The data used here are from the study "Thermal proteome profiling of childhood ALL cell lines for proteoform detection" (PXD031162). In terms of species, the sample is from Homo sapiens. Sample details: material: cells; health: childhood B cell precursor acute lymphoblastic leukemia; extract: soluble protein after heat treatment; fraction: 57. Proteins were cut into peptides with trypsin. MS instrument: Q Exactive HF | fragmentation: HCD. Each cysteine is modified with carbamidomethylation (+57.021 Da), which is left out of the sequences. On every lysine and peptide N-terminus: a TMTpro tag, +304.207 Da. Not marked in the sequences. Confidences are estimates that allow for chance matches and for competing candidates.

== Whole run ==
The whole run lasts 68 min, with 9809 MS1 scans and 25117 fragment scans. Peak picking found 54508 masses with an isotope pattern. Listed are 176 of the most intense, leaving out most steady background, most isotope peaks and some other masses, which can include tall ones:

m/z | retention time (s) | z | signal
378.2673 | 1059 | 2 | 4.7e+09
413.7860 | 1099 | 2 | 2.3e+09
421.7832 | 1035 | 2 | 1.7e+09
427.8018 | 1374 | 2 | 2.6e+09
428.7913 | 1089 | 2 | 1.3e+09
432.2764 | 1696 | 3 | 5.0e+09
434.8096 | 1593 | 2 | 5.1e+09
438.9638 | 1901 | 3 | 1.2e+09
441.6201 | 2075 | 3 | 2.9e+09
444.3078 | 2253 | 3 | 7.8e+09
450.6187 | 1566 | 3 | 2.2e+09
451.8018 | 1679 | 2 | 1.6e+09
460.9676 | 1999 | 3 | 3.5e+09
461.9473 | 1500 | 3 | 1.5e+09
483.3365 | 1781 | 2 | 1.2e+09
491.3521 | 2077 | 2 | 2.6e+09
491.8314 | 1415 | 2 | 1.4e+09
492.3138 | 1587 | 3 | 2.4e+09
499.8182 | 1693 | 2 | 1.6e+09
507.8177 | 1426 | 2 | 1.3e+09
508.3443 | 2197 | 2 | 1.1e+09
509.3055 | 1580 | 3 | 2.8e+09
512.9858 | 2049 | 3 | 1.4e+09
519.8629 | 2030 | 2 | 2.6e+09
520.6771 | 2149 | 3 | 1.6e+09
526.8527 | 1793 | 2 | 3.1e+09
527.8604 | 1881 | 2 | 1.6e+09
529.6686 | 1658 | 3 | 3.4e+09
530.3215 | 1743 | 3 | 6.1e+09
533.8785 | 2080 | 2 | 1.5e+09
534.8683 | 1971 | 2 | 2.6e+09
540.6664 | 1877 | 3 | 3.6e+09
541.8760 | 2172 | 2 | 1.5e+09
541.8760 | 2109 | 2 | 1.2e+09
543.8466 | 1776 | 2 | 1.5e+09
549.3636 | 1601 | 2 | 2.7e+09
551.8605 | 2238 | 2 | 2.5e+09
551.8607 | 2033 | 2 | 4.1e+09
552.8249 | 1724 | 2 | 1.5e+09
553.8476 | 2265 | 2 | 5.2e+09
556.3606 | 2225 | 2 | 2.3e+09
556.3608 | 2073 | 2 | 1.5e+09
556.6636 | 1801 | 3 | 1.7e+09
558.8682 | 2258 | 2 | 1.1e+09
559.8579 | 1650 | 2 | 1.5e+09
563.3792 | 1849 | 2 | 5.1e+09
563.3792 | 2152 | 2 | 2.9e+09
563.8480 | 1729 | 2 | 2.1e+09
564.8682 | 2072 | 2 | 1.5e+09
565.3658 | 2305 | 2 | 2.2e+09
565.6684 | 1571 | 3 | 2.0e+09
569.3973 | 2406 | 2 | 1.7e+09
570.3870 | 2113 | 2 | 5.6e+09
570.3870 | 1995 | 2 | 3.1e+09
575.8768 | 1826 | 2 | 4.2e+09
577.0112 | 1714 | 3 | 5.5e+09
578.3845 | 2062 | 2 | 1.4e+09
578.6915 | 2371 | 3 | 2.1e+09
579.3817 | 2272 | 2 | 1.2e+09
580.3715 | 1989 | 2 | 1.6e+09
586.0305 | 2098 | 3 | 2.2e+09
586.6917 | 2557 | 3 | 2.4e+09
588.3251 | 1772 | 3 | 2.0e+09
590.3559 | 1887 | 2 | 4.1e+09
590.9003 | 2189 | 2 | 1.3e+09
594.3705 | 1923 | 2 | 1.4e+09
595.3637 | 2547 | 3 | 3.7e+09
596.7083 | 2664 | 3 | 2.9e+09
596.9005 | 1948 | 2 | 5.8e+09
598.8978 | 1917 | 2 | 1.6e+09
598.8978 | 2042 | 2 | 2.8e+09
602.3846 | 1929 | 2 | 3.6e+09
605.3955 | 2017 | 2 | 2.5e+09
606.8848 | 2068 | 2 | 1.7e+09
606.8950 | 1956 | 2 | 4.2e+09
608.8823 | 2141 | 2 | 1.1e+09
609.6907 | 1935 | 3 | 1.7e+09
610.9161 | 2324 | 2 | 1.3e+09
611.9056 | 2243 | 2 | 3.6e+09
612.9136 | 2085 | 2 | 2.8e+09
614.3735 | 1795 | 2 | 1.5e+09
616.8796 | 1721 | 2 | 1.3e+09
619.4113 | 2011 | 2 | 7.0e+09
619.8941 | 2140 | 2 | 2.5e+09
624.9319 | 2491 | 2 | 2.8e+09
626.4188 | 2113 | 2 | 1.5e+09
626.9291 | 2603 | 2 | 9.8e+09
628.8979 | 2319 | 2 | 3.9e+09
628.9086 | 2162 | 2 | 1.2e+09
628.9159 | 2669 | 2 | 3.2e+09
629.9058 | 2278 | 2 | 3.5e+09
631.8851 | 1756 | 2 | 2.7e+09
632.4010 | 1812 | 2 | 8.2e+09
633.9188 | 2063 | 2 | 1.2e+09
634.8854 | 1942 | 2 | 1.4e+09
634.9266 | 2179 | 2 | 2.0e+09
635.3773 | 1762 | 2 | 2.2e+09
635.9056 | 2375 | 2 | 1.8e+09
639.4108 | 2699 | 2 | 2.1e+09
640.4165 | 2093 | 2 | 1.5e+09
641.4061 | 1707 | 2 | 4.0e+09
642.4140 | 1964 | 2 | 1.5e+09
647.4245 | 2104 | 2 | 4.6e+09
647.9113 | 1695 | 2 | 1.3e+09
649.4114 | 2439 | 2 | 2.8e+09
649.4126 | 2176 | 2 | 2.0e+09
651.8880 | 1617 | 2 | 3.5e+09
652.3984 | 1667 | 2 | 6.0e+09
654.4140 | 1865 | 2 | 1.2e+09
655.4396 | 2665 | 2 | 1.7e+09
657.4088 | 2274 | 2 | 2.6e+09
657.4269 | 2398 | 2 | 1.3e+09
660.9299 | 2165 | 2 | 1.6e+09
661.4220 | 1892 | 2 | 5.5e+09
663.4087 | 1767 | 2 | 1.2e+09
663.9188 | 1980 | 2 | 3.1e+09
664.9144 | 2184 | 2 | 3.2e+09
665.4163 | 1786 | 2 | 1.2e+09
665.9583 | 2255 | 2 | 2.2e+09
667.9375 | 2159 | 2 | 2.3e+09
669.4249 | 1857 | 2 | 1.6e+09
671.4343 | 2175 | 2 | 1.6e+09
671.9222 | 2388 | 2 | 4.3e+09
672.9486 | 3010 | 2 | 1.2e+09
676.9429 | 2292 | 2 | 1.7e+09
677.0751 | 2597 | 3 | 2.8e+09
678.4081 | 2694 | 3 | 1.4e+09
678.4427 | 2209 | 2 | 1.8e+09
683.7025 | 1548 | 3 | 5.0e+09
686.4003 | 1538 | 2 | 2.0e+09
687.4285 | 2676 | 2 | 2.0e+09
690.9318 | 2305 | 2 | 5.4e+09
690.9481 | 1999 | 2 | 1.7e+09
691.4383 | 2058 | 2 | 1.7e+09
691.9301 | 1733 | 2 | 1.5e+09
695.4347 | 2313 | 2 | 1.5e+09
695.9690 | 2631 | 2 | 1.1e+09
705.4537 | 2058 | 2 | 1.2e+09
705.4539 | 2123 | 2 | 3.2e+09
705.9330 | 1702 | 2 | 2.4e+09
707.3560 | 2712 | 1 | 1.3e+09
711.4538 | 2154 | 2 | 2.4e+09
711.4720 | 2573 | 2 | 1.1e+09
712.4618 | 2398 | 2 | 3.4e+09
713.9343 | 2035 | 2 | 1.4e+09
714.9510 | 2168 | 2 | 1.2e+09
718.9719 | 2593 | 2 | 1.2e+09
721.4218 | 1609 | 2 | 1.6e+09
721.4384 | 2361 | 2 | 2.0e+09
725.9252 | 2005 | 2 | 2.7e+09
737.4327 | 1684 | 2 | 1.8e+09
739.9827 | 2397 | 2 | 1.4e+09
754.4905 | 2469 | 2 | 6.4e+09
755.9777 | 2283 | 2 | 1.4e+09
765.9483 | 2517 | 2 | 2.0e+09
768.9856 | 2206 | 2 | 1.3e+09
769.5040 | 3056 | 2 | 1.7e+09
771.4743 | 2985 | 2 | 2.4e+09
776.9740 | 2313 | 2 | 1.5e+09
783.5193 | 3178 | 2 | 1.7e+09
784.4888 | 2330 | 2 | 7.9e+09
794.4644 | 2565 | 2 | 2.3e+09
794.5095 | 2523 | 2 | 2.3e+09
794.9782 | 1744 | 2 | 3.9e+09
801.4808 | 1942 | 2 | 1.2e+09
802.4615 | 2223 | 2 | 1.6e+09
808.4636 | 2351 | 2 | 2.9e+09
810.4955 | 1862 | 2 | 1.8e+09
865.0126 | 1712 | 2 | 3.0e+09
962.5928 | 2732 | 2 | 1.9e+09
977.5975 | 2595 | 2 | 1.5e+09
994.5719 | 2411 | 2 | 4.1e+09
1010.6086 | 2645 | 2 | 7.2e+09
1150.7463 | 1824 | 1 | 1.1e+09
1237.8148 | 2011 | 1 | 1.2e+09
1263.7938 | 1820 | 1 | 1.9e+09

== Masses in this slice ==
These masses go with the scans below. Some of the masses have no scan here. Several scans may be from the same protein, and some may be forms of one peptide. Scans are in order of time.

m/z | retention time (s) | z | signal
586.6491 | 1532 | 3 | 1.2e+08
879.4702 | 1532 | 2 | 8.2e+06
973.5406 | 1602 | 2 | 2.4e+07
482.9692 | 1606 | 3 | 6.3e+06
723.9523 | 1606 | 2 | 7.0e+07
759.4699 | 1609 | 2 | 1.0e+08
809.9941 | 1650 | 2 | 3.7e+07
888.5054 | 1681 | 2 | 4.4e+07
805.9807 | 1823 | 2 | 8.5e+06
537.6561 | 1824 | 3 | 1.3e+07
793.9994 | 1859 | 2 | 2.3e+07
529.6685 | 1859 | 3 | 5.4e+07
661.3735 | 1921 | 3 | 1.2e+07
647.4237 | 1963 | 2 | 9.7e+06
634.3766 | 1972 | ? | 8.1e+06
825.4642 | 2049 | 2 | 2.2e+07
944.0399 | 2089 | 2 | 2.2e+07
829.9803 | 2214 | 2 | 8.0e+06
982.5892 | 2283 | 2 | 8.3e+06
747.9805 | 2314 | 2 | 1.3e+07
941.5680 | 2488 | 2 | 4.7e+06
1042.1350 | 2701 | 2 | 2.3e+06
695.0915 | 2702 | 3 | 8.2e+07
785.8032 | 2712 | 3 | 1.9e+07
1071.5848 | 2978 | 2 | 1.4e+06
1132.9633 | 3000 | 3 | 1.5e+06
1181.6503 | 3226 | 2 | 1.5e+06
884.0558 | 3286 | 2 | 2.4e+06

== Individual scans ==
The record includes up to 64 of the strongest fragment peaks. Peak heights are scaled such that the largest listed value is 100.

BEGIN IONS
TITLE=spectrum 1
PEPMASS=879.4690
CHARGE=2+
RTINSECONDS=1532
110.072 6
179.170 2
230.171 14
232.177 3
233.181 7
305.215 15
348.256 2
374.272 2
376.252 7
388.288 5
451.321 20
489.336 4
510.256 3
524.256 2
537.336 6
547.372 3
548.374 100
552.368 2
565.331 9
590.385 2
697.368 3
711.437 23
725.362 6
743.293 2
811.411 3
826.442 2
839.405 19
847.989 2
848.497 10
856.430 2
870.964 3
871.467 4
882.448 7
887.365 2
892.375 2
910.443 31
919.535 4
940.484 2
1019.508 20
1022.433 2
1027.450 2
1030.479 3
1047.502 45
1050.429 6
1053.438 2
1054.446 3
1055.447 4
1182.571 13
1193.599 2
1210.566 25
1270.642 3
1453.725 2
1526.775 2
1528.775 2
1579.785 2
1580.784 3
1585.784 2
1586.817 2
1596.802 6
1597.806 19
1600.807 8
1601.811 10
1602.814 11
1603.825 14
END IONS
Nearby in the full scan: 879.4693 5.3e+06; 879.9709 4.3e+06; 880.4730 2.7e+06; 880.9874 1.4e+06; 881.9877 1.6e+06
Candidate: PYCNAHYPK
Confidence: 0.99
From: LIM and SH3 domain protein 1 (LASP1, Q14847) (or a close relative)
Annotated peaks:
* 451.321 = y1
* 548.374 = y2
* 711.437 = y3
* 848.497 = y4
* 919.535 = y5
* 1193.599 = y7
* 565.331 = b2
* 725.362 = b3
* 839.405 = b4
* 910.443 = b5
* 1047.502 = b6
* 524.256 = b6 2+
* 1210.566 = b7
* 1030.479 = b6-NH3
* 374.272 = a1
* 537.336 = a2
* 697.368 = a3
* 811.411 = a4
* 882.448 = a5
* 1019.508 = a6
* 1182.571 = a7
* 870.964 = p-NH3 2+
* 110.072 = imm. H
* 305.215 = whole tag
* 871.467 = p-NH3 2+ isotope

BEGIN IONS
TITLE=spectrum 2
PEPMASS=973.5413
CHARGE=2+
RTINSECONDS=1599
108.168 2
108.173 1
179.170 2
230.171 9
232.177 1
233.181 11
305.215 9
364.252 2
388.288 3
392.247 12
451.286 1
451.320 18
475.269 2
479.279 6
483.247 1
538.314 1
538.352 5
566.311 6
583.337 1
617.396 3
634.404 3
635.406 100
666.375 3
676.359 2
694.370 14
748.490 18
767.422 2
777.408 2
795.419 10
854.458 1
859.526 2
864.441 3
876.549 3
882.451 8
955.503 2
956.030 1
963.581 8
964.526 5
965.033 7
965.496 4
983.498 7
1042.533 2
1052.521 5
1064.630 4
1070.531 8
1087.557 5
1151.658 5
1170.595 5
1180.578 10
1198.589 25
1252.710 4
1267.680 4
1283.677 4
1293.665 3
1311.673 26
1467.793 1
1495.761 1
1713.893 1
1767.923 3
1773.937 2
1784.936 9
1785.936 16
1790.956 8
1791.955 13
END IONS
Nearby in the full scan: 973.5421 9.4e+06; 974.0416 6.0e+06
Candidate: SSSQTSTSQLPSK
Confidence: 0.99
From: CDKN2A-interacting protein (CDKN2AIP, Q9NXV6)
Annotated peaks:
* 451.320 = y1
* 538.352 = y2
* 635.406 = y3
* 748.490 = y4
* 876.549 = y5
* 963.581 = y6
* 1064.630 = y7
* 1151.658 = y8
* 1252.710 = y9
* 1467.793 = y11
* 392.247 = b1
* 479.279 = b2
* 566.311 = b3
* 694.370 = b4
* 795.419 = b5
* 882.451 = b6
* 983.498 = b7
* 1070.531 = b8
* 1198.589 = b9
* 1311.673 = b10
* 1495.761 = b12
* 617.396 = y3-H2O
* 859.526 = y5-NH3
* 676.359 = b4-H2O
* 777.408 = b5-H2O
* 864.441 = b6-H2O
* 965.496 = b7-H2O
* 1052.521 = b8-H2O
* 1180.578 = b9-H2O
* 1293.665 = b10-H2O
* 364.252 = a1
* 451.286 = a2
* 538.314 = a3
* 666.375 = a4
* 767.422 = a5
* 854.458 = a6
* 955.503 = a7
* 1042.533 = a8
* 1170.595 = a9
* 1283.677 = a10
* 964.526 = p-H2O 2+
* 965.033 = p-NH3 2+
* 305.215 = whole tag

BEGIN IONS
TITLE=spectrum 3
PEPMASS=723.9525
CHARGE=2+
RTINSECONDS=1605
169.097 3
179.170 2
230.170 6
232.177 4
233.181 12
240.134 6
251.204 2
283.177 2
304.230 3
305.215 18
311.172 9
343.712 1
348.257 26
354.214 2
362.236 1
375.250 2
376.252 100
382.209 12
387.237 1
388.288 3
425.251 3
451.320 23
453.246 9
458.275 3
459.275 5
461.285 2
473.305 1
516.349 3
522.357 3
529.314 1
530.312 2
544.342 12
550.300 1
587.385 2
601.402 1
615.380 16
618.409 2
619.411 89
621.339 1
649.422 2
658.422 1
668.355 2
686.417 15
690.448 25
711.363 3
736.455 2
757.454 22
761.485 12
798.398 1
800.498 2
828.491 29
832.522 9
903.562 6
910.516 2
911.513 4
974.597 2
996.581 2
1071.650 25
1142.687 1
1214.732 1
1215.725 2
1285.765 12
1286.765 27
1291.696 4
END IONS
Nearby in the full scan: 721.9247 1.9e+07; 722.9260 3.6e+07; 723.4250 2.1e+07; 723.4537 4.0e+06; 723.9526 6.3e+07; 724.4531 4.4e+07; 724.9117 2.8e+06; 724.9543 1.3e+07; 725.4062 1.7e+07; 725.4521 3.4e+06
Candidate: APAAAAAPAK
Confidence: 0.99
From: Large ribosomal subunit protein uL10 (RPLP0, P05388) (or a close relative)
Annotated peaks:
* 451.320 = y1
* 522.357 = y2
* 619.411 = y3
* 690.448 = y4
* 761.485 = y5
* 832.522 = y6
* 903.562 = y7
* 974.597 = y8
* 1071.650 = y9
* 376.252 = b1
* 473.305 = b2
* 544.342 = b3
* 615.380 = b4
* 686.417 = b5
* 757.454 = b6
* 828.491 = b7
* 996.581 = b9
* 601.402 = y3-H2O
* 348.257 = a1
* 516.349 = a3
* 587.385 = a4
* 658.422 = a5
* 800.498 = a7
* 169.097 = int. PA
* 240.134 = int. PAA
* 311.172 = int. PAAA
* 382.209 = int. PAAAA
* 453.246 = int. PAAAAA
* 305.215 = whole tag

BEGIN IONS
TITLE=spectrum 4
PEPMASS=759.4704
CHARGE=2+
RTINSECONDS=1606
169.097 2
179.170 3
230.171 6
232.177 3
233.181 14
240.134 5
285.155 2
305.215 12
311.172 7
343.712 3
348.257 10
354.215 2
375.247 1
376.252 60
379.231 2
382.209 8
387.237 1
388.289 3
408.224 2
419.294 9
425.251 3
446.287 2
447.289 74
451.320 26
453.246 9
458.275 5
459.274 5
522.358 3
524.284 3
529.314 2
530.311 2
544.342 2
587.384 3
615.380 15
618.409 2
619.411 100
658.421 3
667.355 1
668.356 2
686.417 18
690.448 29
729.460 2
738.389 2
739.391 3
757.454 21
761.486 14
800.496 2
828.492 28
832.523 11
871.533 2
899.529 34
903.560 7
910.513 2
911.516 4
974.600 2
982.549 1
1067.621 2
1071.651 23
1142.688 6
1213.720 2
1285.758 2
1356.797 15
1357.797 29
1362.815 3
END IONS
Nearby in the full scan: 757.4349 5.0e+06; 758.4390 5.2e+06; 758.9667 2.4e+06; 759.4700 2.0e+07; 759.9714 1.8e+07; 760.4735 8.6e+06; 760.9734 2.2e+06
Compared with scan 3, the neutral mass is about 71.04 Da heavier. Recurring here: that scan's y2, y3, y4, y5, y6, y7, y8 and y9. Shifted by that mass: scan 3's b2 to 544.342 (b3 here), b3 to 615.380 (b4 here), b4 to 686.417 (b5 here), b5 to 757.454 (b6 here), b6 to 828.492 (b7 here).
Candidate: AAPAAAAAPAK
Confidence: 0.99
From: Large ribosomal subunit protein uL10 (RPLP0, P05388) (or a close relative)
Annotated peaks:
* 451.320 = y1
* 522.358 = y2
* 619.411 = y3
* 690.448 = y4
* 761.486 = y5
* 832.523 = y6
* 903.560 = y7
* 974.600 = y8
* 1071.651 = y9
* 1142.688 = y10
* 376.252 = b1
* 447.289 = b2
* 544.342 = b3
* 615.380 = b4
* 686.417 = b5
* 757.454 = b6
* 828.492 = b7
* 899.529 = b8
* 1067.621 = b10
* 348.257 = a1
* 419.294 = a2
* 587.384 = a4
* 658.421 = a5
* 729.460 = a6
* 800.496 = a7
* 871.533 = a8
* 169.097 = int. AP
* 240.134 = int. APA
* 285.155 = int. AAAA
* 311.172 = int. APAA
* 382.209 = int. PAAAA
* 453.246 = int. PAAAAA
* 305.215 = whole tag

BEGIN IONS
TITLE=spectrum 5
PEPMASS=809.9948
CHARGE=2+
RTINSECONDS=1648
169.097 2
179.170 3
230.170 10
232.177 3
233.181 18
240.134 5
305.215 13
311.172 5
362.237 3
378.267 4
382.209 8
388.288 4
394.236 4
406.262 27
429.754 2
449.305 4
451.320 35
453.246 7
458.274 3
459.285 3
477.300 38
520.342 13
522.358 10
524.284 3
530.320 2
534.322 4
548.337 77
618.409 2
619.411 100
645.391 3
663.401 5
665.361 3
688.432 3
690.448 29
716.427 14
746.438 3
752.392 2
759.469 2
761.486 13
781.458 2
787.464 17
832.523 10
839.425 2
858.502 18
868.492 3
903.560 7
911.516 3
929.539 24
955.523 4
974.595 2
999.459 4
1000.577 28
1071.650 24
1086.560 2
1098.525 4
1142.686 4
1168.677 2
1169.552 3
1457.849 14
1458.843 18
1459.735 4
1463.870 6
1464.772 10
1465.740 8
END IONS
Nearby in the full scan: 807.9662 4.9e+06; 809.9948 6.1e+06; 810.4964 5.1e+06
Compared with scan 4, the neutral mass is about 101.05 Da heavier. The peaks in common include that scan's y3, y4, y5, y6, y7, y8, y9 and y10. Shifted by that mass: scan 4's b1 to 477.300 (b2 here), b2 to 548.337 (b3 here), b3 to 645.391 (b4 here), b4 to 716.427 (b5 here), b5 to 787.464 (b6 here).
Candidate: TAAPAAAAAPAK
Confidence: 0.99
From: Large ribosomal subunit protein uL10 (RPLP0, P05388) (or a close relative)
Annotated peaks:
* 451.320 = y1
* 522.358 = y2
* 619.411 = y3
* 690.448 = y4
* 761.486 = y5
* 832.523 = y6
* 903.560 = y7
* 974.595 = y8
* 1071.650 = y9
* 1142.686 = y10
* 406.262 = b1
* 477.300 = b2
* 548.337 = b3
* 645.391 = b4
* 716.427 = b5
* 787.464 = b6
* 858.502 = b7
* 929.539 = b8
* 1000.577 = b9
* 459.285 = b2-H2O
* 378.267 = a1
* 449.305 = a2
* 520.342 = a3
* 688.432 = a5
* 759.469 = a6
* 169.097 = int. AP
* 240.134 = int. AAP
* 311.172 = int. AAPA
* 382.209 = int. PAAAA
* 453.246 = int. PAAAAA
* 305.215 = whole tag

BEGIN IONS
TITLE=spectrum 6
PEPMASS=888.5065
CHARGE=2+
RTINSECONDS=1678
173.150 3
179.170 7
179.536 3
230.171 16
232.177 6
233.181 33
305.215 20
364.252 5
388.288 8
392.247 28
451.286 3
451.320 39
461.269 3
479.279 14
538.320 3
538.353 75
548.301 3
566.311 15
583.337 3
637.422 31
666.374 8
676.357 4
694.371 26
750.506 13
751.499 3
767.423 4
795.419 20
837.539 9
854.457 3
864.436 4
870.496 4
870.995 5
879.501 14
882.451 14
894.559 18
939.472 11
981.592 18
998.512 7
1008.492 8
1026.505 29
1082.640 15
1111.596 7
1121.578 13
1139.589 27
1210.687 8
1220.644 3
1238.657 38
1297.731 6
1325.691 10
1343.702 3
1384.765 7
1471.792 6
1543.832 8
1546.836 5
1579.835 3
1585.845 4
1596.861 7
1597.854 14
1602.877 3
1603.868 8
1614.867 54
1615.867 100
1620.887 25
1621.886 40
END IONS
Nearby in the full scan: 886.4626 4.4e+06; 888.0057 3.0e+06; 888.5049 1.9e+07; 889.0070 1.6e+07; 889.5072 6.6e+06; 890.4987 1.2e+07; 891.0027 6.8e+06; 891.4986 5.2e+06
Candidate: SSSQTSGSLVSK
Confidence: 0.99
From: CDKN2A-interacting protein (CDKN2AIP, Q9NXV6)
Annotated peaks:
* 451.320 = y1
* 538.353 = y2
* 637.422 = y3
* 750.506 = y4
* 837.539 = y5
* 894.559 = y6
* 981.592 = y7
* 1082.640 = y8
* 1297.731 = y10
* 1384.765 = y11
* 392.247 = b1
* 479.279 = b2
* 566.311 = b3
* 694.371 = b4
* 795.419 = b5
* 882.451 = b6
* 939.472 = b7
* 1026.505 = b8
* 1139.589 = b9
* 1238.657 = b10
* 1325.691 = b11
* 461.269 = b2-H2O
* 548.301 = b3-H2O
* 676.357 = b4-H2O
* 864.436 = b6-H2O
* 1008.492 = b8-H2O
* 1121.578 = b9-H2O
* 1220.644 = b10-H2O
* 364.252 = a1
* 451.286 = a2
* 538.320 = a3
* 666.374 = a4
* 767.423 = a5
* 854.457 = a6
* 998.512 = a8
* 1111.596 = a9
* 879.501 = p-H2O 2+
* 305.215 = whole tag

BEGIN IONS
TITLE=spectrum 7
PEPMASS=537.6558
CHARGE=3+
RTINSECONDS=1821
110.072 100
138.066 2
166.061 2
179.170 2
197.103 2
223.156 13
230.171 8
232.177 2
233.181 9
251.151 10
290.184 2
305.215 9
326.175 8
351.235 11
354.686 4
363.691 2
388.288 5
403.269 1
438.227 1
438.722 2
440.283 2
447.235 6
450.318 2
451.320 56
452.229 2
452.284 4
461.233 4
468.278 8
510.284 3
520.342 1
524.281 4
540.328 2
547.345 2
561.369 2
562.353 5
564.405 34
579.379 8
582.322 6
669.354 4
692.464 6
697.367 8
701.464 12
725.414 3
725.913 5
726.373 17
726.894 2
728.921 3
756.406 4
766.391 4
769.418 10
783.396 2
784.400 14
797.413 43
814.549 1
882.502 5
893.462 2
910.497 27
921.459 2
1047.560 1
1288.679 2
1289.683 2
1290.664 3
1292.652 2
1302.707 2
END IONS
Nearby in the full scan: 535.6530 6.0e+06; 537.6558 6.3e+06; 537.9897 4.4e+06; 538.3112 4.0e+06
Candidate: YNSGALHIK
Confidence: 0.99
From: Tyrosyl-DNA phosphodiesterase 1 (TDP1, Q9NUW8)
Annotated peaks:
* 451.320 = y1
* 564.405 = y2
* 701.464 = y3
* 351.235 = y3 2+
* 814.549 = y4
* 468.278 = b1
* 582.322 = b2
* 669.354 = b3
* 726.373 = b4
* 797.413 = b5
* 910.497 = b6
* 1047.560 = b7
* 524.281 = b7 2+
* 893.462 = b6-NH3
* 440.283 = a1
* 769.418 = a5
* 882.502 = a6
* 223.156 = int. LH-CO
* 251.151 = int. LH
* 110.072 = imm. H
* 305.215 = whole tag

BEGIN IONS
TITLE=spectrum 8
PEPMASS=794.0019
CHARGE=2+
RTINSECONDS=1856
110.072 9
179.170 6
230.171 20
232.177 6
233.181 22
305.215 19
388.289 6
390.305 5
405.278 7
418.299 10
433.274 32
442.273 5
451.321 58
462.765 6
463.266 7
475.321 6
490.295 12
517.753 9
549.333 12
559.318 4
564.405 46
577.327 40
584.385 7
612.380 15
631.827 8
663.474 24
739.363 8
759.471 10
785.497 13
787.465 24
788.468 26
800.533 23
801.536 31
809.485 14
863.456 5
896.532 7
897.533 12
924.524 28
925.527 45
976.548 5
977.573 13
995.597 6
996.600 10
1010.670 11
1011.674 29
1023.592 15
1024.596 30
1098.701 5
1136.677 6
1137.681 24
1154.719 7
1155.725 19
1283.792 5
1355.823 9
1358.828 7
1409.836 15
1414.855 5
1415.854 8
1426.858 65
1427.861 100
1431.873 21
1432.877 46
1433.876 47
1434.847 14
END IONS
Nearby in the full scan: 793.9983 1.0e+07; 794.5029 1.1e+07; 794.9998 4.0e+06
Candidate: QGSPIHVLK
Confidence: 0.99
From: Angio-associated migratory cell protein (AAMP, Q13685)
Annotated peaks:
* 451.321 = y1
* 564.405 = y2
* 663.474 = y3
* 800.533 = y4
* 1010.670 = y6
* 1154.719 = y8
* 433.274 = b1
* 490.295 = b2
* 577.327 = b3
* 787.465 = b5
* 924.524 = b6
* 462.765 = b6 2+
* 1023.592 = b7
* 1136.677 = b8
* 559.318 = b3-H2O
* 405.278 = a1
* 549.333 = a3
* 759.471 = a5
* 896.532 = a6
* 995.597 = a7
* 110.072 = imm. H
* 305.215 = whole tag

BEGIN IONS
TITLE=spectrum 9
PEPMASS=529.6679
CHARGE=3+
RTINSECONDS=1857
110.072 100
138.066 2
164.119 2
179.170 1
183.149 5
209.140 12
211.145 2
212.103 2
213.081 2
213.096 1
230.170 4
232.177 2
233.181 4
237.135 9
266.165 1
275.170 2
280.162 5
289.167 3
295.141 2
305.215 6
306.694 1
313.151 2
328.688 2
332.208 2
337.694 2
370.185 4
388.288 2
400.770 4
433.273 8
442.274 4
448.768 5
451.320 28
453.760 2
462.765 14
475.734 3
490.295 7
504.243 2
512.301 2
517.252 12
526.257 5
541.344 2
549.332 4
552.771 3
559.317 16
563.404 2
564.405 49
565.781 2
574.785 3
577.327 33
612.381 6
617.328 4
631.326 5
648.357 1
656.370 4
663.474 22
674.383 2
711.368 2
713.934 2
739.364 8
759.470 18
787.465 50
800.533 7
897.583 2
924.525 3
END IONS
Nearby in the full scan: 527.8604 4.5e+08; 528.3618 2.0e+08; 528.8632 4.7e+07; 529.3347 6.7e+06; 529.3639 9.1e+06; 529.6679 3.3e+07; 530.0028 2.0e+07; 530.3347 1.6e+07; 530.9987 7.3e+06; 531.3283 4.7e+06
Same neutral mass as scan 8, at another charge and at about the same time. Shared peaks include that scan's b3, b5, b6, b6 2+, y1, y2, y3 and y4.
Candidate: QGSPIHVLK
Confidence: 0.99
From: Angio-associated migratory cell protein (AAMP, Q13685)
Annotated peaks:
* 451.320 = y1
* 564.405 = y2
* 663.474 = y3
* 800.533 = y4
* 400.770 = y4 2+
* 433.273 = b1
* 490.295 = b2
* 577.327 = b3
* 674.383 = b4
* 787.465 = b5
* 924.525 = b6
* 462.765 = b6 2+
* 512.301 = b7 2+
* 559.317 = b3-H2O
* 656.370 = b4-H2O
* 453.760 = b6-H2O 2+
* 549.332 = a3
* 759.470 = a5
* 183.149 = int. PI-CO
* 209.140 = int. HV-CO
* 211.145 = int. PI
* 237.135 = int. HV
* 110.072 = imm. H
* 305.215 = whole tag

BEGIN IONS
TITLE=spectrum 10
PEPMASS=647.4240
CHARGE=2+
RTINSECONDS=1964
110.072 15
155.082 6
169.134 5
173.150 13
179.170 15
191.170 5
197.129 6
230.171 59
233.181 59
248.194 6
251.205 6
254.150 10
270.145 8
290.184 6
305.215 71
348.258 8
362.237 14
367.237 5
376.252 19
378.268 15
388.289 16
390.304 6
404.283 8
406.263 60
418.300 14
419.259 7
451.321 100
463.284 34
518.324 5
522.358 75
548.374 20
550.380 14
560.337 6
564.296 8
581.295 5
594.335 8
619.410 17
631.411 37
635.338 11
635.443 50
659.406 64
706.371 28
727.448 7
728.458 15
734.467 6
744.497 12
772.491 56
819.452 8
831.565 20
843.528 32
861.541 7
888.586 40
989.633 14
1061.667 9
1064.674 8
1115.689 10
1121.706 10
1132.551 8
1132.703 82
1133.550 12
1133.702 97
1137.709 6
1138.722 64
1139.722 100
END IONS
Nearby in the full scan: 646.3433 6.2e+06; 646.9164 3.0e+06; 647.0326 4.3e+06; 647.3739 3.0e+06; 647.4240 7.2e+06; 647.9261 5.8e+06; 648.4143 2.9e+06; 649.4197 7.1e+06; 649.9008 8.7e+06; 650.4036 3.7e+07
Candidate: TGPVLAK
Confidence: 0.95
From: Bridging integrator 3 (BIN3, Q9NQY0)
Annotated peaks:
* 451.321 = y1
* 522.358 = y2
* 635.443 = y3
* 831.565 = y5
* 888.586 = y6
* 406.263 = b1
* 463.284 = b2
* 560.337 = b3
* 659.406 = b4
* 772.491 = b5
* 843.528 = b6
* 378.268 = a1
* 631.411 = a4
* 744.497 = a5
* 254.150 = int. GPV
* 367.237 = int. GPVL
* 305.215 = whole tag

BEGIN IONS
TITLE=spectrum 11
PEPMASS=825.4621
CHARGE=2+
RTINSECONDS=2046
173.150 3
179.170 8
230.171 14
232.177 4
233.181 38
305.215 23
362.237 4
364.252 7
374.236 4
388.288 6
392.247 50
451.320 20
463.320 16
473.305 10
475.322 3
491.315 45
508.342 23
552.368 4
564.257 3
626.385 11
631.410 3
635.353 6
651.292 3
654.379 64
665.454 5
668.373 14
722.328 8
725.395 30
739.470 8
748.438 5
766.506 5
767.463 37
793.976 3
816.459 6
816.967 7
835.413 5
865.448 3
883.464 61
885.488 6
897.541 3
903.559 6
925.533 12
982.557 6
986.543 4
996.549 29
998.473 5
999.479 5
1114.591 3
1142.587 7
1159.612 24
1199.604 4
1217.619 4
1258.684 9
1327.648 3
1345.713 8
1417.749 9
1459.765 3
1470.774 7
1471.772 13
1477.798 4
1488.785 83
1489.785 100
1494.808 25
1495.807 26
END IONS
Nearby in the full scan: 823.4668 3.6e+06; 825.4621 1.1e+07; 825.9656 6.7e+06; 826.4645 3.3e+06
Candidate: SVYLGTGCGK
Confidence: 0.99
From: CDKN2A-interacting protein (CDKN2AIP, Q9NXV6)
Annotated peaks:
* 451.320 = y1
* 508.342 = y2
* 668.373 = y3
* 725.395 = y4
* 883.464 = y6
* 996.549 = y7
* 1159.612 = y8
* 1258.684 = y9
* 392.247 = b1
* 491.315 = b2
* 654.379 = b3
* 767.463 = b4
* 925.533 = b6
* 982.557 = b7
* 1142.587 = b8
* 1199.604 = b9
* 865.448 = y6-H2O
* 473.305 = b2-H2O
* 364.252 = a1
* 463.320 = a2
* 626.385 = a3
* 739.470 = a4
* 897.541 = a6
* 1114.591 = a8
* 816.459 = p-H2O 2+
* 305.215 = whole tag
* 816.967 = p-H2O 2+ isotope
Another precursor seems to contribute: GICIHTLTK/2 at m/z 826.00, with b2 475.322, y2 552.368, b3 635.353, y3 665.454, b4 748.438, y4 766.506, y5 903.559, b6 986.543

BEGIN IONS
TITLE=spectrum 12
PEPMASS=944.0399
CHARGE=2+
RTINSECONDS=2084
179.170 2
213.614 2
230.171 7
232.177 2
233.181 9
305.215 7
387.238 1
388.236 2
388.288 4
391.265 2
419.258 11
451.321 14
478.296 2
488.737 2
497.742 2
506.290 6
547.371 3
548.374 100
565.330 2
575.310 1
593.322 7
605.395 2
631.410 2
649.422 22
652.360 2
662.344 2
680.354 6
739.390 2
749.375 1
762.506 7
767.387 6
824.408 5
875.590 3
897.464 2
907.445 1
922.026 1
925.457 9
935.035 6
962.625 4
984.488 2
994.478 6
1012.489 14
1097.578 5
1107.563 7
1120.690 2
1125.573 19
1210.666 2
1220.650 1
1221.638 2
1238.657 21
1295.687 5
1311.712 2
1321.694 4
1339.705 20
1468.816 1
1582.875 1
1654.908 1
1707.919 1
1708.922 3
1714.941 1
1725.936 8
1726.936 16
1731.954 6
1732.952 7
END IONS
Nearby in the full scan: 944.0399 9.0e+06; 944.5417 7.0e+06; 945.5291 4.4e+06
Candidate: NSSSSGTSLLTPK
Confidence: 0.99
From: CDKN2A-interacting protein (CDKN2AIP, Q9NXV6)
Annotated peaks:
* 451.321 = y1
* 548.374 = y2
* 649.422 = y3
* 762.506 = y4
* 875.590 = y5
* 962.625 = y6
* 1120.690 = y8
* 1468.816 = y12
* 419.258 = b1
* 506.290 = b2
* 593.322 = b3
* 680.354 = b4
* 767.387 = b5
* 824.408 = b6
* 925.457 = b7
* 1012.489 = b8
* 1125.573 = b9
* 1238.657 = b10
* 1339.705 = b11
* 631.410 = y3-H2O
* 575.310 = b3-H2O
* 662.344 = b4-H2O
* 749.375 = b5-H2O
* 907.445 = b7-H2O
* 994.478 = b8-H2O
* 1107.563 = b9-H2O
* 1220.650 = b10-H2O
* 1221.638 = b10-NH3
* 1321.694 = b11-H2O
* 391.265 = a1
* 478.296 = a2
* 565.330 = a3
* 652.360 = a4
* 739.390 = a5
* 897.464 = a7
* 984.488 = a8
* 1097.578 = a9
* 1210.666 = a10
* 1311.712 = a11
* 935.035 = p-H2O 2+
* 305.215 = whole tag

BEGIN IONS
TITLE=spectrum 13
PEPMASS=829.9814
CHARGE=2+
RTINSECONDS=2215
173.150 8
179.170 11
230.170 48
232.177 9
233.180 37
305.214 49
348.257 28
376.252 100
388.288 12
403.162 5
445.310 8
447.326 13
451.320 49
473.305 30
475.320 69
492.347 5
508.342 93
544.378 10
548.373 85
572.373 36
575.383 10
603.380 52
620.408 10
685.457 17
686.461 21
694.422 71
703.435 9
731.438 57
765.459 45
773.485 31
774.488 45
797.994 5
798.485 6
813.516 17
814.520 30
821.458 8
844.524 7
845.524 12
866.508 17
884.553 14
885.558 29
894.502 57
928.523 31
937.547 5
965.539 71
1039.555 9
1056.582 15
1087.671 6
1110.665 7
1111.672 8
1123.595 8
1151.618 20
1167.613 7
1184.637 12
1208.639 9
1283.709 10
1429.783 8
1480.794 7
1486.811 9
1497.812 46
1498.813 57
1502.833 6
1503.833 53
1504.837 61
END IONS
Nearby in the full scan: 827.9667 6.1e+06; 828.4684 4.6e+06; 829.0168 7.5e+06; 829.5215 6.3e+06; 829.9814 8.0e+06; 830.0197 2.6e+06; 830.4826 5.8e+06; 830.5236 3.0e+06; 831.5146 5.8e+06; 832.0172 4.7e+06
Candidate: AVQQYAWGK
Confidence: 0.99
From: Mannose-6-phosphate isomerase (MPI, P34949)
Annotated peaks:
* 451.320 = y1
* 508.342 = y2
* 694.422 = y3
* 765.459 = y4
* 928.523 = y5
* 1056.582 = y6
* 1184.637 = y7
* 1283.709 = y8
* 376.252 = b1
* 475.320 = b2
* 603.380 = b3
* 731.438 = b4
* 894.502 = b5
* 965.539 = b6
* 1151.618 = b7
* 1208.639 = b8
* 1039.555 = y6-NH3
* 1167.613 = y7-NH3
* 348.257 = a1
* 447.326 = a2
* 575.383 = a3
* 866.508 = a5
* 937.547 = a6
* 305.214 = whole tag

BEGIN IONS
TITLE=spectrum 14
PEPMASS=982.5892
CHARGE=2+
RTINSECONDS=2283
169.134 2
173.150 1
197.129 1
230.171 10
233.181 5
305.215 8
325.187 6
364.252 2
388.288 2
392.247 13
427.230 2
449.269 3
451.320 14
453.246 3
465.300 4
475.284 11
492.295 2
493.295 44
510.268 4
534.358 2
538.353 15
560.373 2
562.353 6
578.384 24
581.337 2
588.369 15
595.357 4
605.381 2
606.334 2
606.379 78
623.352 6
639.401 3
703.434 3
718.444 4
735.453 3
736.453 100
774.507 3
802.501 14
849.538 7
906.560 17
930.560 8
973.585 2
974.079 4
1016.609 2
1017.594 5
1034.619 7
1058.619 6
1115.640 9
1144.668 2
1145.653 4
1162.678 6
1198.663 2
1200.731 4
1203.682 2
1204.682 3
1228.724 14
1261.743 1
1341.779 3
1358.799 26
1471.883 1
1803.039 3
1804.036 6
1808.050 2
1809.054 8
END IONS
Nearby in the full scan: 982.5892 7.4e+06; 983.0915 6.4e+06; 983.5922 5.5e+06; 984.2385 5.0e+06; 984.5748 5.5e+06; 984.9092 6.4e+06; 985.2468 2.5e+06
Candidate: STIPVQQGLPTSK
Confidence: 0.99
From: Zinc finger FYVE domain-containing protein 16 (ZFYVE16, Q7Z3T8)
Annotated peaks:
* 451.320 = y1
* 538.353 = y2
* 639.401 = y3
* 736.453 = y4
* 849.538 = y5
* 906.560 = y6
* 1034.619 = y7
* 1162.678 = y8
* 1261.743 = y9
* 1358.799 = y10
* 1471.883 = y11
* 392.247 = b1
* 493.295 = b2
* 606.379 = b3
* 703.434 = b4
* 802.501 = b5
* 930.560 = b6
* 1058.619 = b7
* 1115.640 = b8
* 1228.724 = b9
* 718.444 = y4-H2O
* 1016.609 = y7-H2O
* 1017.594 = y7-NH3
* 1144.668 = y8-H2O
* 1145.653 = y8-NH3
* 1341.779 = y10-NH3
* 475.284 = b2-H2O
* 588.369 = b3-H2O
* 364.252 = a1
* 465.300 = a2
* 578.384 = a3
* 774.507 = a5
* 1200.731 = a9
* 973.585 = p-H2O 2+
* 974.079 = p-NH3 2+
* 169.134 = int. PV-CO
* 197.129 = int. PV
* 325.187 = int. PVQ
* 427.230 = int. QQGL
* 453.246 = int. PVQQ
* 510.268 = int. PVQQG
* 623.352 = int. PVQQGL
* 305.215 = whole tag

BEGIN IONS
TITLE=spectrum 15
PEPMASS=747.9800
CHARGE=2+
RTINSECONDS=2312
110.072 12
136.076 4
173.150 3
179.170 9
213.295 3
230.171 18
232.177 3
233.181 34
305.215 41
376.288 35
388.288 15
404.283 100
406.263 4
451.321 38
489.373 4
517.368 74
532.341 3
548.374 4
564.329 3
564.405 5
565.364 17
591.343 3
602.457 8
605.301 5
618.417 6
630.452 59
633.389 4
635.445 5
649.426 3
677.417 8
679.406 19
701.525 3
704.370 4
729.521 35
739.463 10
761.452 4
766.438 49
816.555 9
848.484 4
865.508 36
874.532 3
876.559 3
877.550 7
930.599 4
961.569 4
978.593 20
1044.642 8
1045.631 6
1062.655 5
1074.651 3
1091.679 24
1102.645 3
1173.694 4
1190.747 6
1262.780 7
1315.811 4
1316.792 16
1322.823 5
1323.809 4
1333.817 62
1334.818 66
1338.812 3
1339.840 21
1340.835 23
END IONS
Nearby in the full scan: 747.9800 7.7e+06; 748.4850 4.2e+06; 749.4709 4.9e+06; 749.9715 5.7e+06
Candidate: VLIVSNNK
Confidence: 0.99
From: Leucine-rich repeat and calponin homology domain-containing protein 4 (LRCH4, O75427)
Annotated peaks:
* 451.321 = y1
* 565.364 = y2
* 679.406 = y3
* 766.438 = y4
* 865.508 = y5
* 978.593 = y6
* 1091.679 = y7
* 404.283 = b1
* 517.368 = b2
* 630.452 = b3
* 729.521 = b4
* 816.555 = b5
* 930.599 = b6
* 1044.642 = b7
* 848.484 = y5-NH3
* 961.569 = y6-NH3
* 1074.651 = y7-NH3
* 376.288 = a1
* 489.373 = a2
* 602.457 = a3
* 701.525 = a4
* 739.463 = p-NH3 2+
* 305.215 = whole tag

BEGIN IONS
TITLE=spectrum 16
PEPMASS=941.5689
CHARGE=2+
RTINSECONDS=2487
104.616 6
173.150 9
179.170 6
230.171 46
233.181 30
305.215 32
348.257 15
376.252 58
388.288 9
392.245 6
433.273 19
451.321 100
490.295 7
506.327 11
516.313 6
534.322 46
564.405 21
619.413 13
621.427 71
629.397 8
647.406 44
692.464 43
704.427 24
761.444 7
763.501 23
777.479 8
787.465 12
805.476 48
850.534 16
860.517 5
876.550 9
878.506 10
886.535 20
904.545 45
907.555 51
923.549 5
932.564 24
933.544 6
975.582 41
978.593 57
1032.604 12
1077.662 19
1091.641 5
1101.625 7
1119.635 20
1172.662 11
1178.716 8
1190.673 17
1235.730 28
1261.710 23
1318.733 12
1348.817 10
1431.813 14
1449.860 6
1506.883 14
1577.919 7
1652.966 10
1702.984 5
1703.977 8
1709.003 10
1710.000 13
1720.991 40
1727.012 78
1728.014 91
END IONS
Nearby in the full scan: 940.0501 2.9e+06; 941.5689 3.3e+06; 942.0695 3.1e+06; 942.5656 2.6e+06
Candidate: AGTLGTVAGSAAGLK
Confidence: 0.99
From: Multifunctional protein CAD (CAD, P27708)
Annotated peaks:
* 451.321 = y1
* 564.405 = y2
* 621.427 = y3
* 692.464 = y4
* 763.501 = y5
* 850.534 = y6
* 907.555 = y7
* 978.593 = y8
* 1077.662 = y9
* 1178.716 = y10
* 1235.730 = y11
* 1348.817 = y12
* 1449.860 = y13
* 1506.883 = y14
* 376.252 = b1
* 433.273 = b2
* 534.322 = b3
* 647.406 = b4
* 704.427 = b5
* 805.476 = b6
* 904.545 = b7
* 975.582 = b8
* 1032.604 = b9
* 1119.635 = b10
* 1190.673 = b11
* 1261.710 = b12
* 1318.733 = b13
* 1431.813 = b14
* 516.313 = b3-H2O
* 629.397 = b4-H2O
* 787.465 = b6-H2O
* 886.535 = b7-H2O
* 1101.625 = b10-H2O
* 1172.662 = b11-H2O
* 348.257 = a1
* 506.327 = a3
* 619.413 = a4
* 777.479 = a6
* 876.550 = a7
* 1091.641 = a10
* 932.564 = p-H2O 2+
* 305.215 = whole tag

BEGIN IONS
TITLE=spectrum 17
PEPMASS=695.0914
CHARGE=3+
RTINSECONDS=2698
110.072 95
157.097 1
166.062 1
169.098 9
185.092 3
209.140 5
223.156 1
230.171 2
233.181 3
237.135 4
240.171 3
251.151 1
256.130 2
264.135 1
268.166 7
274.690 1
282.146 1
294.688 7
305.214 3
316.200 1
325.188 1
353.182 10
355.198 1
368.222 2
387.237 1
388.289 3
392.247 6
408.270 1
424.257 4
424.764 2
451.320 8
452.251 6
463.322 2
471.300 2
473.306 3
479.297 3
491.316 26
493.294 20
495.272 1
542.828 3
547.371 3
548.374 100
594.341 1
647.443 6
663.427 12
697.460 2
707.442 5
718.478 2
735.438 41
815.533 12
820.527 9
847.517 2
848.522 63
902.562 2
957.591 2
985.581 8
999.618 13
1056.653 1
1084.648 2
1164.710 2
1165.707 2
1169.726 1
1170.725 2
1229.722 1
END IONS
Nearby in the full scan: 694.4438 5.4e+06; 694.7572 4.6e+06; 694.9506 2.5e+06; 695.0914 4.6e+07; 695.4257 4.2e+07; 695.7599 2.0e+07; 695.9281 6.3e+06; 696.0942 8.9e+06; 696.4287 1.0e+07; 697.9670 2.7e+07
Candidate: SVPFIHVPSPAVPK
Confidence: 0.99
From: Leucine-rich repeat and calponin homology domain-containing protein 4 (LRCH4, O75427)
Annotated peaks:
* 451.320 = y1
* 548.374 = y2
* 274.690 = y2 2+
* 647.443 = y3
* 718.478 = y4
* 815.533 = y5
* 408.270 = y5 2+
* 902.562 = y6
* 999.618 = y7
* 392.247 = b1
* 491.316 = b2
* 735.438 = b4
* 848.522 = b5
* 985.581 = b6
* 493.294 = b6 2+
* 1084.648 = b7
* 542.828 = b7 2+
* 473.306 = b2-H2O
* 463.322 = a2
* 707.442 = a4
* 820.527 = a5
* 957.591 = a6
* 1056.653 = a7
* 157.097 = int. PS-CO
* 169.098 = int. PA
* 185.092 = int. PS
* 209.140 = int. HV-CO
* 223.156 = int. IH-CO
* 237.135 = int. HV
* 251.151 = int. IH
* 256.130 = int. SPA
* 264.135 = int. PSP-H2O
* 268.166 = int. PAV
* 282.146 = int. PSP
* 353.182 = int. PSPA
* 355.198 = int. SPAV
* 452.251 = int. PSPAV
* 495.272 = int. PFIH
* 594.341 = int. PFIHV
* 110.072 = imm. H
* 305.214 = whole tag

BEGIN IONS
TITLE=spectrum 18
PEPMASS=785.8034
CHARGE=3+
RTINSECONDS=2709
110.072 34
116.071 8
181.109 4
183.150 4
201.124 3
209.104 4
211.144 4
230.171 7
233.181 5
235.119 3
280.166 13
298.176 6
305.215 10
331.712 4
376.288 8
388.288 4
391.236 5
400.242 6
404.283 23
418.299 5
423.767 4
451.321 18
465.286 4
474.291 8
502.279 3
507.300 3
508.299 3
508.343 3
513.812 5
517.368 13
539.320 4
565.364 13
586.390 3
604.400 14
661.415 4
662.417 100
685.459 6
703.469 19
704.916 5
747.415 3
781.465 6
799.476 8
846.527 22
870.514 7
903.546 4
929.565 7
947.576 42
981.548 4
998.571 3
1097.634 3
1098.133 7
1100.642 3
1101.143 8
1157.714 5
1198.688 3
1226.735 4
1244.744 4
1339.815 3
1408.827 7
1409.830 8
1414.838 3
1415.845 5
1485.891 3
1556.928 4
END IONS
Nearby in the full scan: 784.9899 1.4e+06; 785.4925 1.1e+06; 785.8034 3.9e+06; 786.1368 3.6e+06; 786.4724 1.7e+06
Candidate: VLSVE(me)TPLSIQAHPNK
Confidence: 0.90
From: Mannose-6-phosphate isomerase (MPI, P34949)
Annotated peaks:
* 451.321 = y1
* 565.364 = y2
* 662.417 = y3
* 331.712 = y3 2+
* 799.476 = y4
* 400.242 = y4 2+
* 870.514 = y5
* 998.571 = y6
* 1198.688 = y8
* 1408.827 = y10
* 704.916 = y10 2+
* 404.283 = b1
* 517.368 = b2
* 604.400 = b3
* 703.469 = b4
* 846.527 = b5
* 947.576 = b6
* 1157.714 = b8
* 1244.744 = b9
* 1485.891 = b11
* 1556.928 = b12
* 781.465 = y4-H2O
* 981.548 = y6-NH3
* 586.390 = b3-H2O
* 685.459 = b4-H2O
* 929.565 = b6-H2O
* 1226.735 = b9-H2O
* 1339.815 = b10-H2O
* 376.288 = a1
* 181.109 = int. AH-CO
* 183.150 = int. PL-CO
* 201.124 = int. LS
* 209.104 = int. AH
* 211.144 = int. PL
* 235.119 = int. HP
* 280.166 = int. PLS-H2O
* 298.176 = int. PLS
* 539.320 = int. PLSIQ
* 110.072 = imm. H
* 305.215 = whole tag
* 1409.830 = y10 isotope

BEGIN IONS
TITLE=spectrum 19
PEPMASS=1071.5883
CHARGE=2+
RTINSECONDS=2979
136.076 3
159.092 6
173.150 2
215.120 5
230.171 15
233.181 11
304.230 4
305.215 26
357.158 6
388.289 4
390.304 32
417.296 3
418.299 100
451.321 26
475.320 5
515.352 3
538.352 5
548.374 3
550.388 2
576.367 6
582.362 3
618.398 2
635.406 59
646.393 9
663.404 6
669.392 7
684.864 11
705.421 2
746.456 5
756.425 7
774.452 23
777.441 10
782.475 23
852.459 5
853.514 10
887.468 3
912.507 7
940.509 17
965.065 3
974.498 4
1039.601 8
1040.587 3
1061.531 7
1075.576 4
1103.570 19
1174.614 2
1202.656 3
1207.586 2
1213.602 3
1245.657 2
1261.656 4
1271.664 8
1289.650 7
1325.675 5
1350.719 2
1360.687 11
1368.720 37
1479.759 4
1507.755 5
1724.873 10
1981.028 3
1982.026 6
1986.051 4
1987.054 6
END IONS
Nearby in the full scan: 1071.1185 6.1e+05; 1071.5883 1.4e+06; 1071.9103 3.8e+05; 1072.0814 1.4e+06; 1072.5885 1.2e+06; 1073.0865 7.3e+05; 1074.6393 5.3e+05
Candidate: IGTSNYYWAFPSK
Confidence: 0.90
From: Meiotic nuclear division protein 1 homolog (MND1, Q9BWT6)
Annotated peaks:
* 451.321 = y1
* 538.352 = y2
* 635.406 = y3
* 782.475 = y4
* 853.514 = y5
* 1039.601 = y6
* 1202.656 = y7
* 1479.759 = y9
* 1724.873 = y12
* 418.299 = b1
* 475.320 = b2
* 576.367 = b3
* 663.404 = b4
* 777.441 = b5
* 940.509 = b6
* 1103.570 = b7
* 1289.650 = b8
* 1360.687 = b9
* 1507.755 = b10
* 390.304 = a1
* 548.374 = a3
* 912.507 = a6
* 1075.576 = a7
* 1261.656 = a8
* 136.076 = imm. Y
* 159.092 = imm. W
* 305.215 = whole tag

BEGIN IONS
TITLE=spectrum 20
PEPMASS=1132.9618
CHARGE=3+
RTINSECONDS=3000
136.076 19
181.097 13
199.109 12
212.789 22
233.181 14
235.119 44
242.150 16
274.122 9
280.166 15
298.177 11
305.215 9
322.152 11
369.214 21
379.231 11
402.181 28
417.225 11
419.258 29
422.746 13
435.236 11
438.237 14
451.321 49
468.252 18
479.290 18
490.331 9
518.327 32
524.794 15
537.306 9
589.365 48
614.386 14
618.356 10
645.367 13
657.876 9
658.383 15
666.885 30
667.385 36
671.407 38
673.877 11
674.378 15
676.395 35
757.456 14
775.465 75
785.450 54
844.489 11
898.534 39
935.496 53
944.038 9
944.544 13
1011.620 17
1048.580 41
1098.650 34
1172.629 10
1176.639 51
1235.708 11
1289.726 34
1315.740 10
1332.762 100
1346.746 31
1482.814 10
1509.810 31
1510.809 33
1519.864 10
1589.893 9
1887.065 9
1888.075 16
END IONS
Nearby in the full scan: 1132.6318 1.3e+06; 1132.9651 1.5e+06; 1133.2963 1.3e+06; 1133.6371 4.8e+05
Candidate: NVASVCLQIGYPTVASVPHSIINGYK picked at isotope +1
Confidence: 0.99
From: Large ribosomal subunit protein uL10 (RPLP0, P05388)
Annotated peaks:
* 451.321 = y1
* 614.386 = y2
* 671.407 = y3
* 785.450 = y4
* 898.534 = y5
* 1011.620 = y6
* 1098.650 = y7
* 1235.708 = y8
* 618.356 = y8 2+
* 1332.762 = y9
* 666.885 = y9 2+
* 1589.893 = y12
* 1887.065 = y15
* 944.038 = y15 2+
* 419.258 = b1
* 518.327 = b2
* 589.365 = b3
* 676.395 = b4
* 775.465 = b5
* 935.496 = b6
* 1048.580 = b7
* 1176.639 = b8
* 1289.726 = b9
* 1346.746 = b10
* 1509.810 = b11
* 1315.740 = y9-NH3
* 657.876 = y9-H2O 2+
* 658.383 = b4-H2O
* 757.456 = b5-H2O
* 490.331 = a2
* 181.097 = int. PT-H2O
* 199.109 = int. PT
* 235.119 = int. PH
* 242.150 = int. LQ
* 274.122 = int. CL
* 280.166 = int. PTV-H2O
* 298.177 = int. PTV
* 322.152 = int. PHS
* 369.214 = int. PTVA
* 402.181 = int. CLQ
* 435.236 = int. PHSI
* 136.076 = imm. Y
* 305.215 = whole tag
* 667.385 = y9 2+ isotope
* 944.544 = y15 2+ isotope
* 1510.809 = b11 isotope
* 1888.075 = y15 isotope

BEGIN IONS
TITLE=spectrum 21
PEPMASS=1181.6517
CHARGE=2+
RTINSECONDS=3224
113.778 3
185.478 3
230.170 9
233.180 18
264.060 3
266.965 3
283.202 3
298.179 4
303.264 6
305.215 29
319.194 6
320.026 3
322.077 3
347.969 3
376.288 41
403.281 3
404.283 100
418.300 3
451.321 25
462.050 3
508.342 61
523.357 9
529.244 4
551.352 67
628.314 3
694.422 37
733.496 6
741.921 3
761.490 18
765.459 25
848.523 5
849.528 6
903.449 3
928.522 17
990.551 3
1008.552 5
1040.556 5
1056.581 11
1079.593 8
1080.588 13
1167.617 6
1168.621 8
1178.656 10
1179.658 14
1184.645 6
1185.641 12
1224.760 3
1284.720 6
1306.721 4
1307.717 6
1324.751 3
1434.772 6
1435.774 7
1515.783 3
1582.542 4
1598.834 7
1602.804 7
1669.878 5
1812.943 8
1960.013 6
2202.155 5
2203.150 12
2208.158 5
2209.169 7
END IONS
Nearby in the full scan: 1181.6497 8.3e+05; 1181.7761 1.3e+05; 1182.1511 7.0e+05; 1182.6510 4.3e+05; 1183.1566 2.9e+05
Compared with scan 13, the neutral mass is about 703.34 Da heavier. The peaks in common include that scan's y1, y2, y3, y4, y5, y6 and y7. Shifted by that mass: scan 13's b1 to 1079.593 (b7 here), b2 to 1178.656 (b8 here), b3 to 1306.721 (b9 here), b4 to 1434.772 (b10 here).
Candidate: VFPLSCAVQQYAWGK
Confidence: 0.99
From: Mannose-6-phosphate isomerase (MPI, P34949)
Annotated peaks:
* 451.321 = y1
* 508.342 = y2
* 694.422 = y3
* 765.459 = y4
* 928.522 = y5
* 1056.581 = y6
* 1184.645 = y7
* 404.283 = b1
* 551.352 = b2
* 761.490 = b4
* 848.523 = b5
* 1008.552 = b6
* 1079.593 = b7
* 1178.656 = b8
* 1306.721 = b9
* 1434.772 = b10
* 1167.617 = y7-NH3
* 376.288 = a1
* 523.357 = a2
* 733.496 = a4
* 298.179 = int. PLS
* 529.244 = int. PLSCA
* 628.314 = int. PLSCAV
* 305.215 = whole tag
* 1168.621 = y7-NH3 isotope
* 1179.658 = b8 isotope
* 1307.717 = b9 isotope
* 1435.774 = b10 isotope

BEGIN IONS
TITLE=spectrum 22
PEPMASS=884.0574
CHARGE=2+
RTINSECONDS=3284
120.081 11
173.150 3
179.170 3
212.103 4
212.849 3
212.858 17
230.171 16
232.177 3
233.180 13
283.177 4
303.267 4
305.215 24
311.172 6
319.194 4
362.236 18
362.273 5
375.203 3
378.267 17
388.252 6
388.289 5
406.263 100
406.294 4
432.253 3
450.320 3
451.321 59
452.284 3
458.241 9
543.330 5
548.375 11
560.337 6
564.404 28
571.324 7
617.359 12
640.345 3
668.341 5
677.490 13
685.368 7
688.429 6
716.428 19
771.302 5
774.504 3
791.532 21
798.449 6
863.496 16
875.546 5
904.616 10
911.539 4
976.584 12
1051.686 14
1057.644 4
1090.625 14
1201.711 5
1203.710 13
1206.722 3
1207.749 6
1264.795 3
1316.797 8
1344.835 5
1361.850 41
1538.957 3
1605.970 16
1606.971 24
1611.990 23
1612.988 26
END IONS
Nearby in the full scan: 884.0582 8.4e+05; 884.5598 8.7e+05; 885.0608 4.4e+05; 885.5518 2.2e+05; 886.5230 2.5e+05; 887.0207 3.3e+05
Candidate: TPGGVFLNLLK
Confidence: 0.99
From: Phosphorylated adapter RNA export protein (PHAX, Q9H814)
Annotated peaks:
* 451.321 = y1
* 564.404 = y2
* 677.490 = y3
* 791.532 = y4
* 904.616 = y5
* 1051.686 = y6
* 1264.795 = y9
* 1361.850 = y10
* 406.263 = b1
* 560.337 = b3
* 617.359 = b4
* 716.428 = b5
* 863.496 = b6
* 976.584 = b7
* 1090.625 = b8
* 1203.710 = b9
* 1316.797 = b10
* 774.504 = y4-NH3
* 1344.835 = y10-NH3
* 378.267 = a1
* 688.429 = a5
* 875.546 = p-NH3 2+
* 212.103 = int. PGG
* 311.172 = int. PGGV
* 375.203 = int. FLN
* 458.241 = int. PGGVF
* 571.324 = int. PGGVFL
* 120.081 = imm. F
* 305.215 = whole tag

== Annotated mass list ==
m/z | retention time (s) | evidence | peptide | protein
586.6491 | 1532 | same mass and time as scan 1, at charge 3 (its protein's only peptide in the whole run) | PYCNAHYPK | LASP1 (or a close relative) (rests on one peptide)
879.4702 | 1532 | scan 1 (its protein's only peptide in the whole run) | PYCNAHYPK | LASP1 (or a close relative) (rests on one peptide)
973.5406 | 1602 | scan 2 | SSSQTSTSQLPSK | CDKN2AIP
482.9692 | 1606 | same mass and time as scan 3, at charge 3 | APAAAAAPAK | RPLP0 (or a close relative)
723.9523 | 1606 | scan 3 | APAAAAAPAK | RPLP0 (or a close relative)
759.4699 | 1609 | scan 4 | AAPAAAAAPAK | RPLP0 (or a close relative)
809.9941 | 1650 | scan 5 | TAAPAAAAAPAK | RPLP0 (or a close relative)
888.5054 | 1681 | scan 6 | SSSQTSGSLVSK | CDKN2AIP
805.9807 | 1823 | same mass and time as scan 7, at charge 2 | YNSGALHIK | TDP1
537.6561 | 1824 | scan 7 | YNSGALHIK | TDP1
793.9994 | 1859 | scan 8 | QGSPIHVLK | AAMP
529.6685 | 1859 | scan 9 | QGSPIHVLK | AAMP
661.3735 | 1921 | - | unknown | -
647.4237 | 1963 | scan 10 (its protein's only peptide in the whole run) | TGPVLAK | BIN3 (rests on one peptide)
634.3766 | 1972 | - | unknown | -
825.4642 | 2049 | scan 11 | SVYLGTGCGK | CDKN2AIP
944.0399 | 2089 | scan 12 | NSSSSGTSLLTPK | CDKN2AIP
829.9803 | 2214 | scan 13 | AVQQYAWGK | MPI
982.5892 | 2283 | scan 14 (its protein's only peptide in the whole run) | STIPVQQGLPTSK | ZFYVE16 (rests on one peptide)
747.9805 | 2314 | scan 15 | VLIVSNNK | LRCH4
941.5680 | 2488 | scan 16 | AGTLGTVAGSAAGLK | CAD
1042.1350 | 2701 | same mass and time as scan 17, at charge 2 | SVPFIHVPSPAVPK | LRCH4
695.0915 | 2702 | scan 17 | SVPFIHVPSPAVPK | LRCH4
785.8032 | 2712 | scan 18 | VLSVE(me)TPLSIQAHPNK | MPI
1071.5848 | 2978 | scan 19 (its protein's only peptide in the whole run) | IGTSNYYWAFPSK | MND1 (rests on one peptide)
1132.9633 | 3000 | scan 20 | NVASVCLQIGYPTVASVPHSIINGYK picked at isotope +1 | RPLP0
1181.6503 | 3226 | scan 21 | VFPLSCAVQQYAWGK | MPI
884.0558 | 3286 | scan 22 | TPGGVFLNLLK | PHAX

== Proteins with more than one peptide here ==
- Scans 2, 6, 11 and 12: 4 peptides of CDKN2A-interacting protein (CDKN2AIP, Q9NXV6). These scans cover residues 336-348, 375-386, 400-412 and 509-518 of its 580 residues.
- Scans 3, 4, 5 and 20: 4 peptides of Large ribosomal subunit protein uL10 (RPLP0, P05388). These scans cover residues 221-246 and 286-297 of its 317 residues. 3 of the peptides could also come from a close relative.
- Scans 13, 18 and 21: 3 peptides of Mannose-6-phosphate isomerase (MPI, P34949). These scans cover residues 6-20 and 100-115 of its 423 residues.
- Scans 15 and 17: 2 peptides of Leucine-rich repeat and calponin homology domain-containing protein 4 (LRCH4, O75427). These scans cover residues 140-147 and 581-594 of its 683 residues.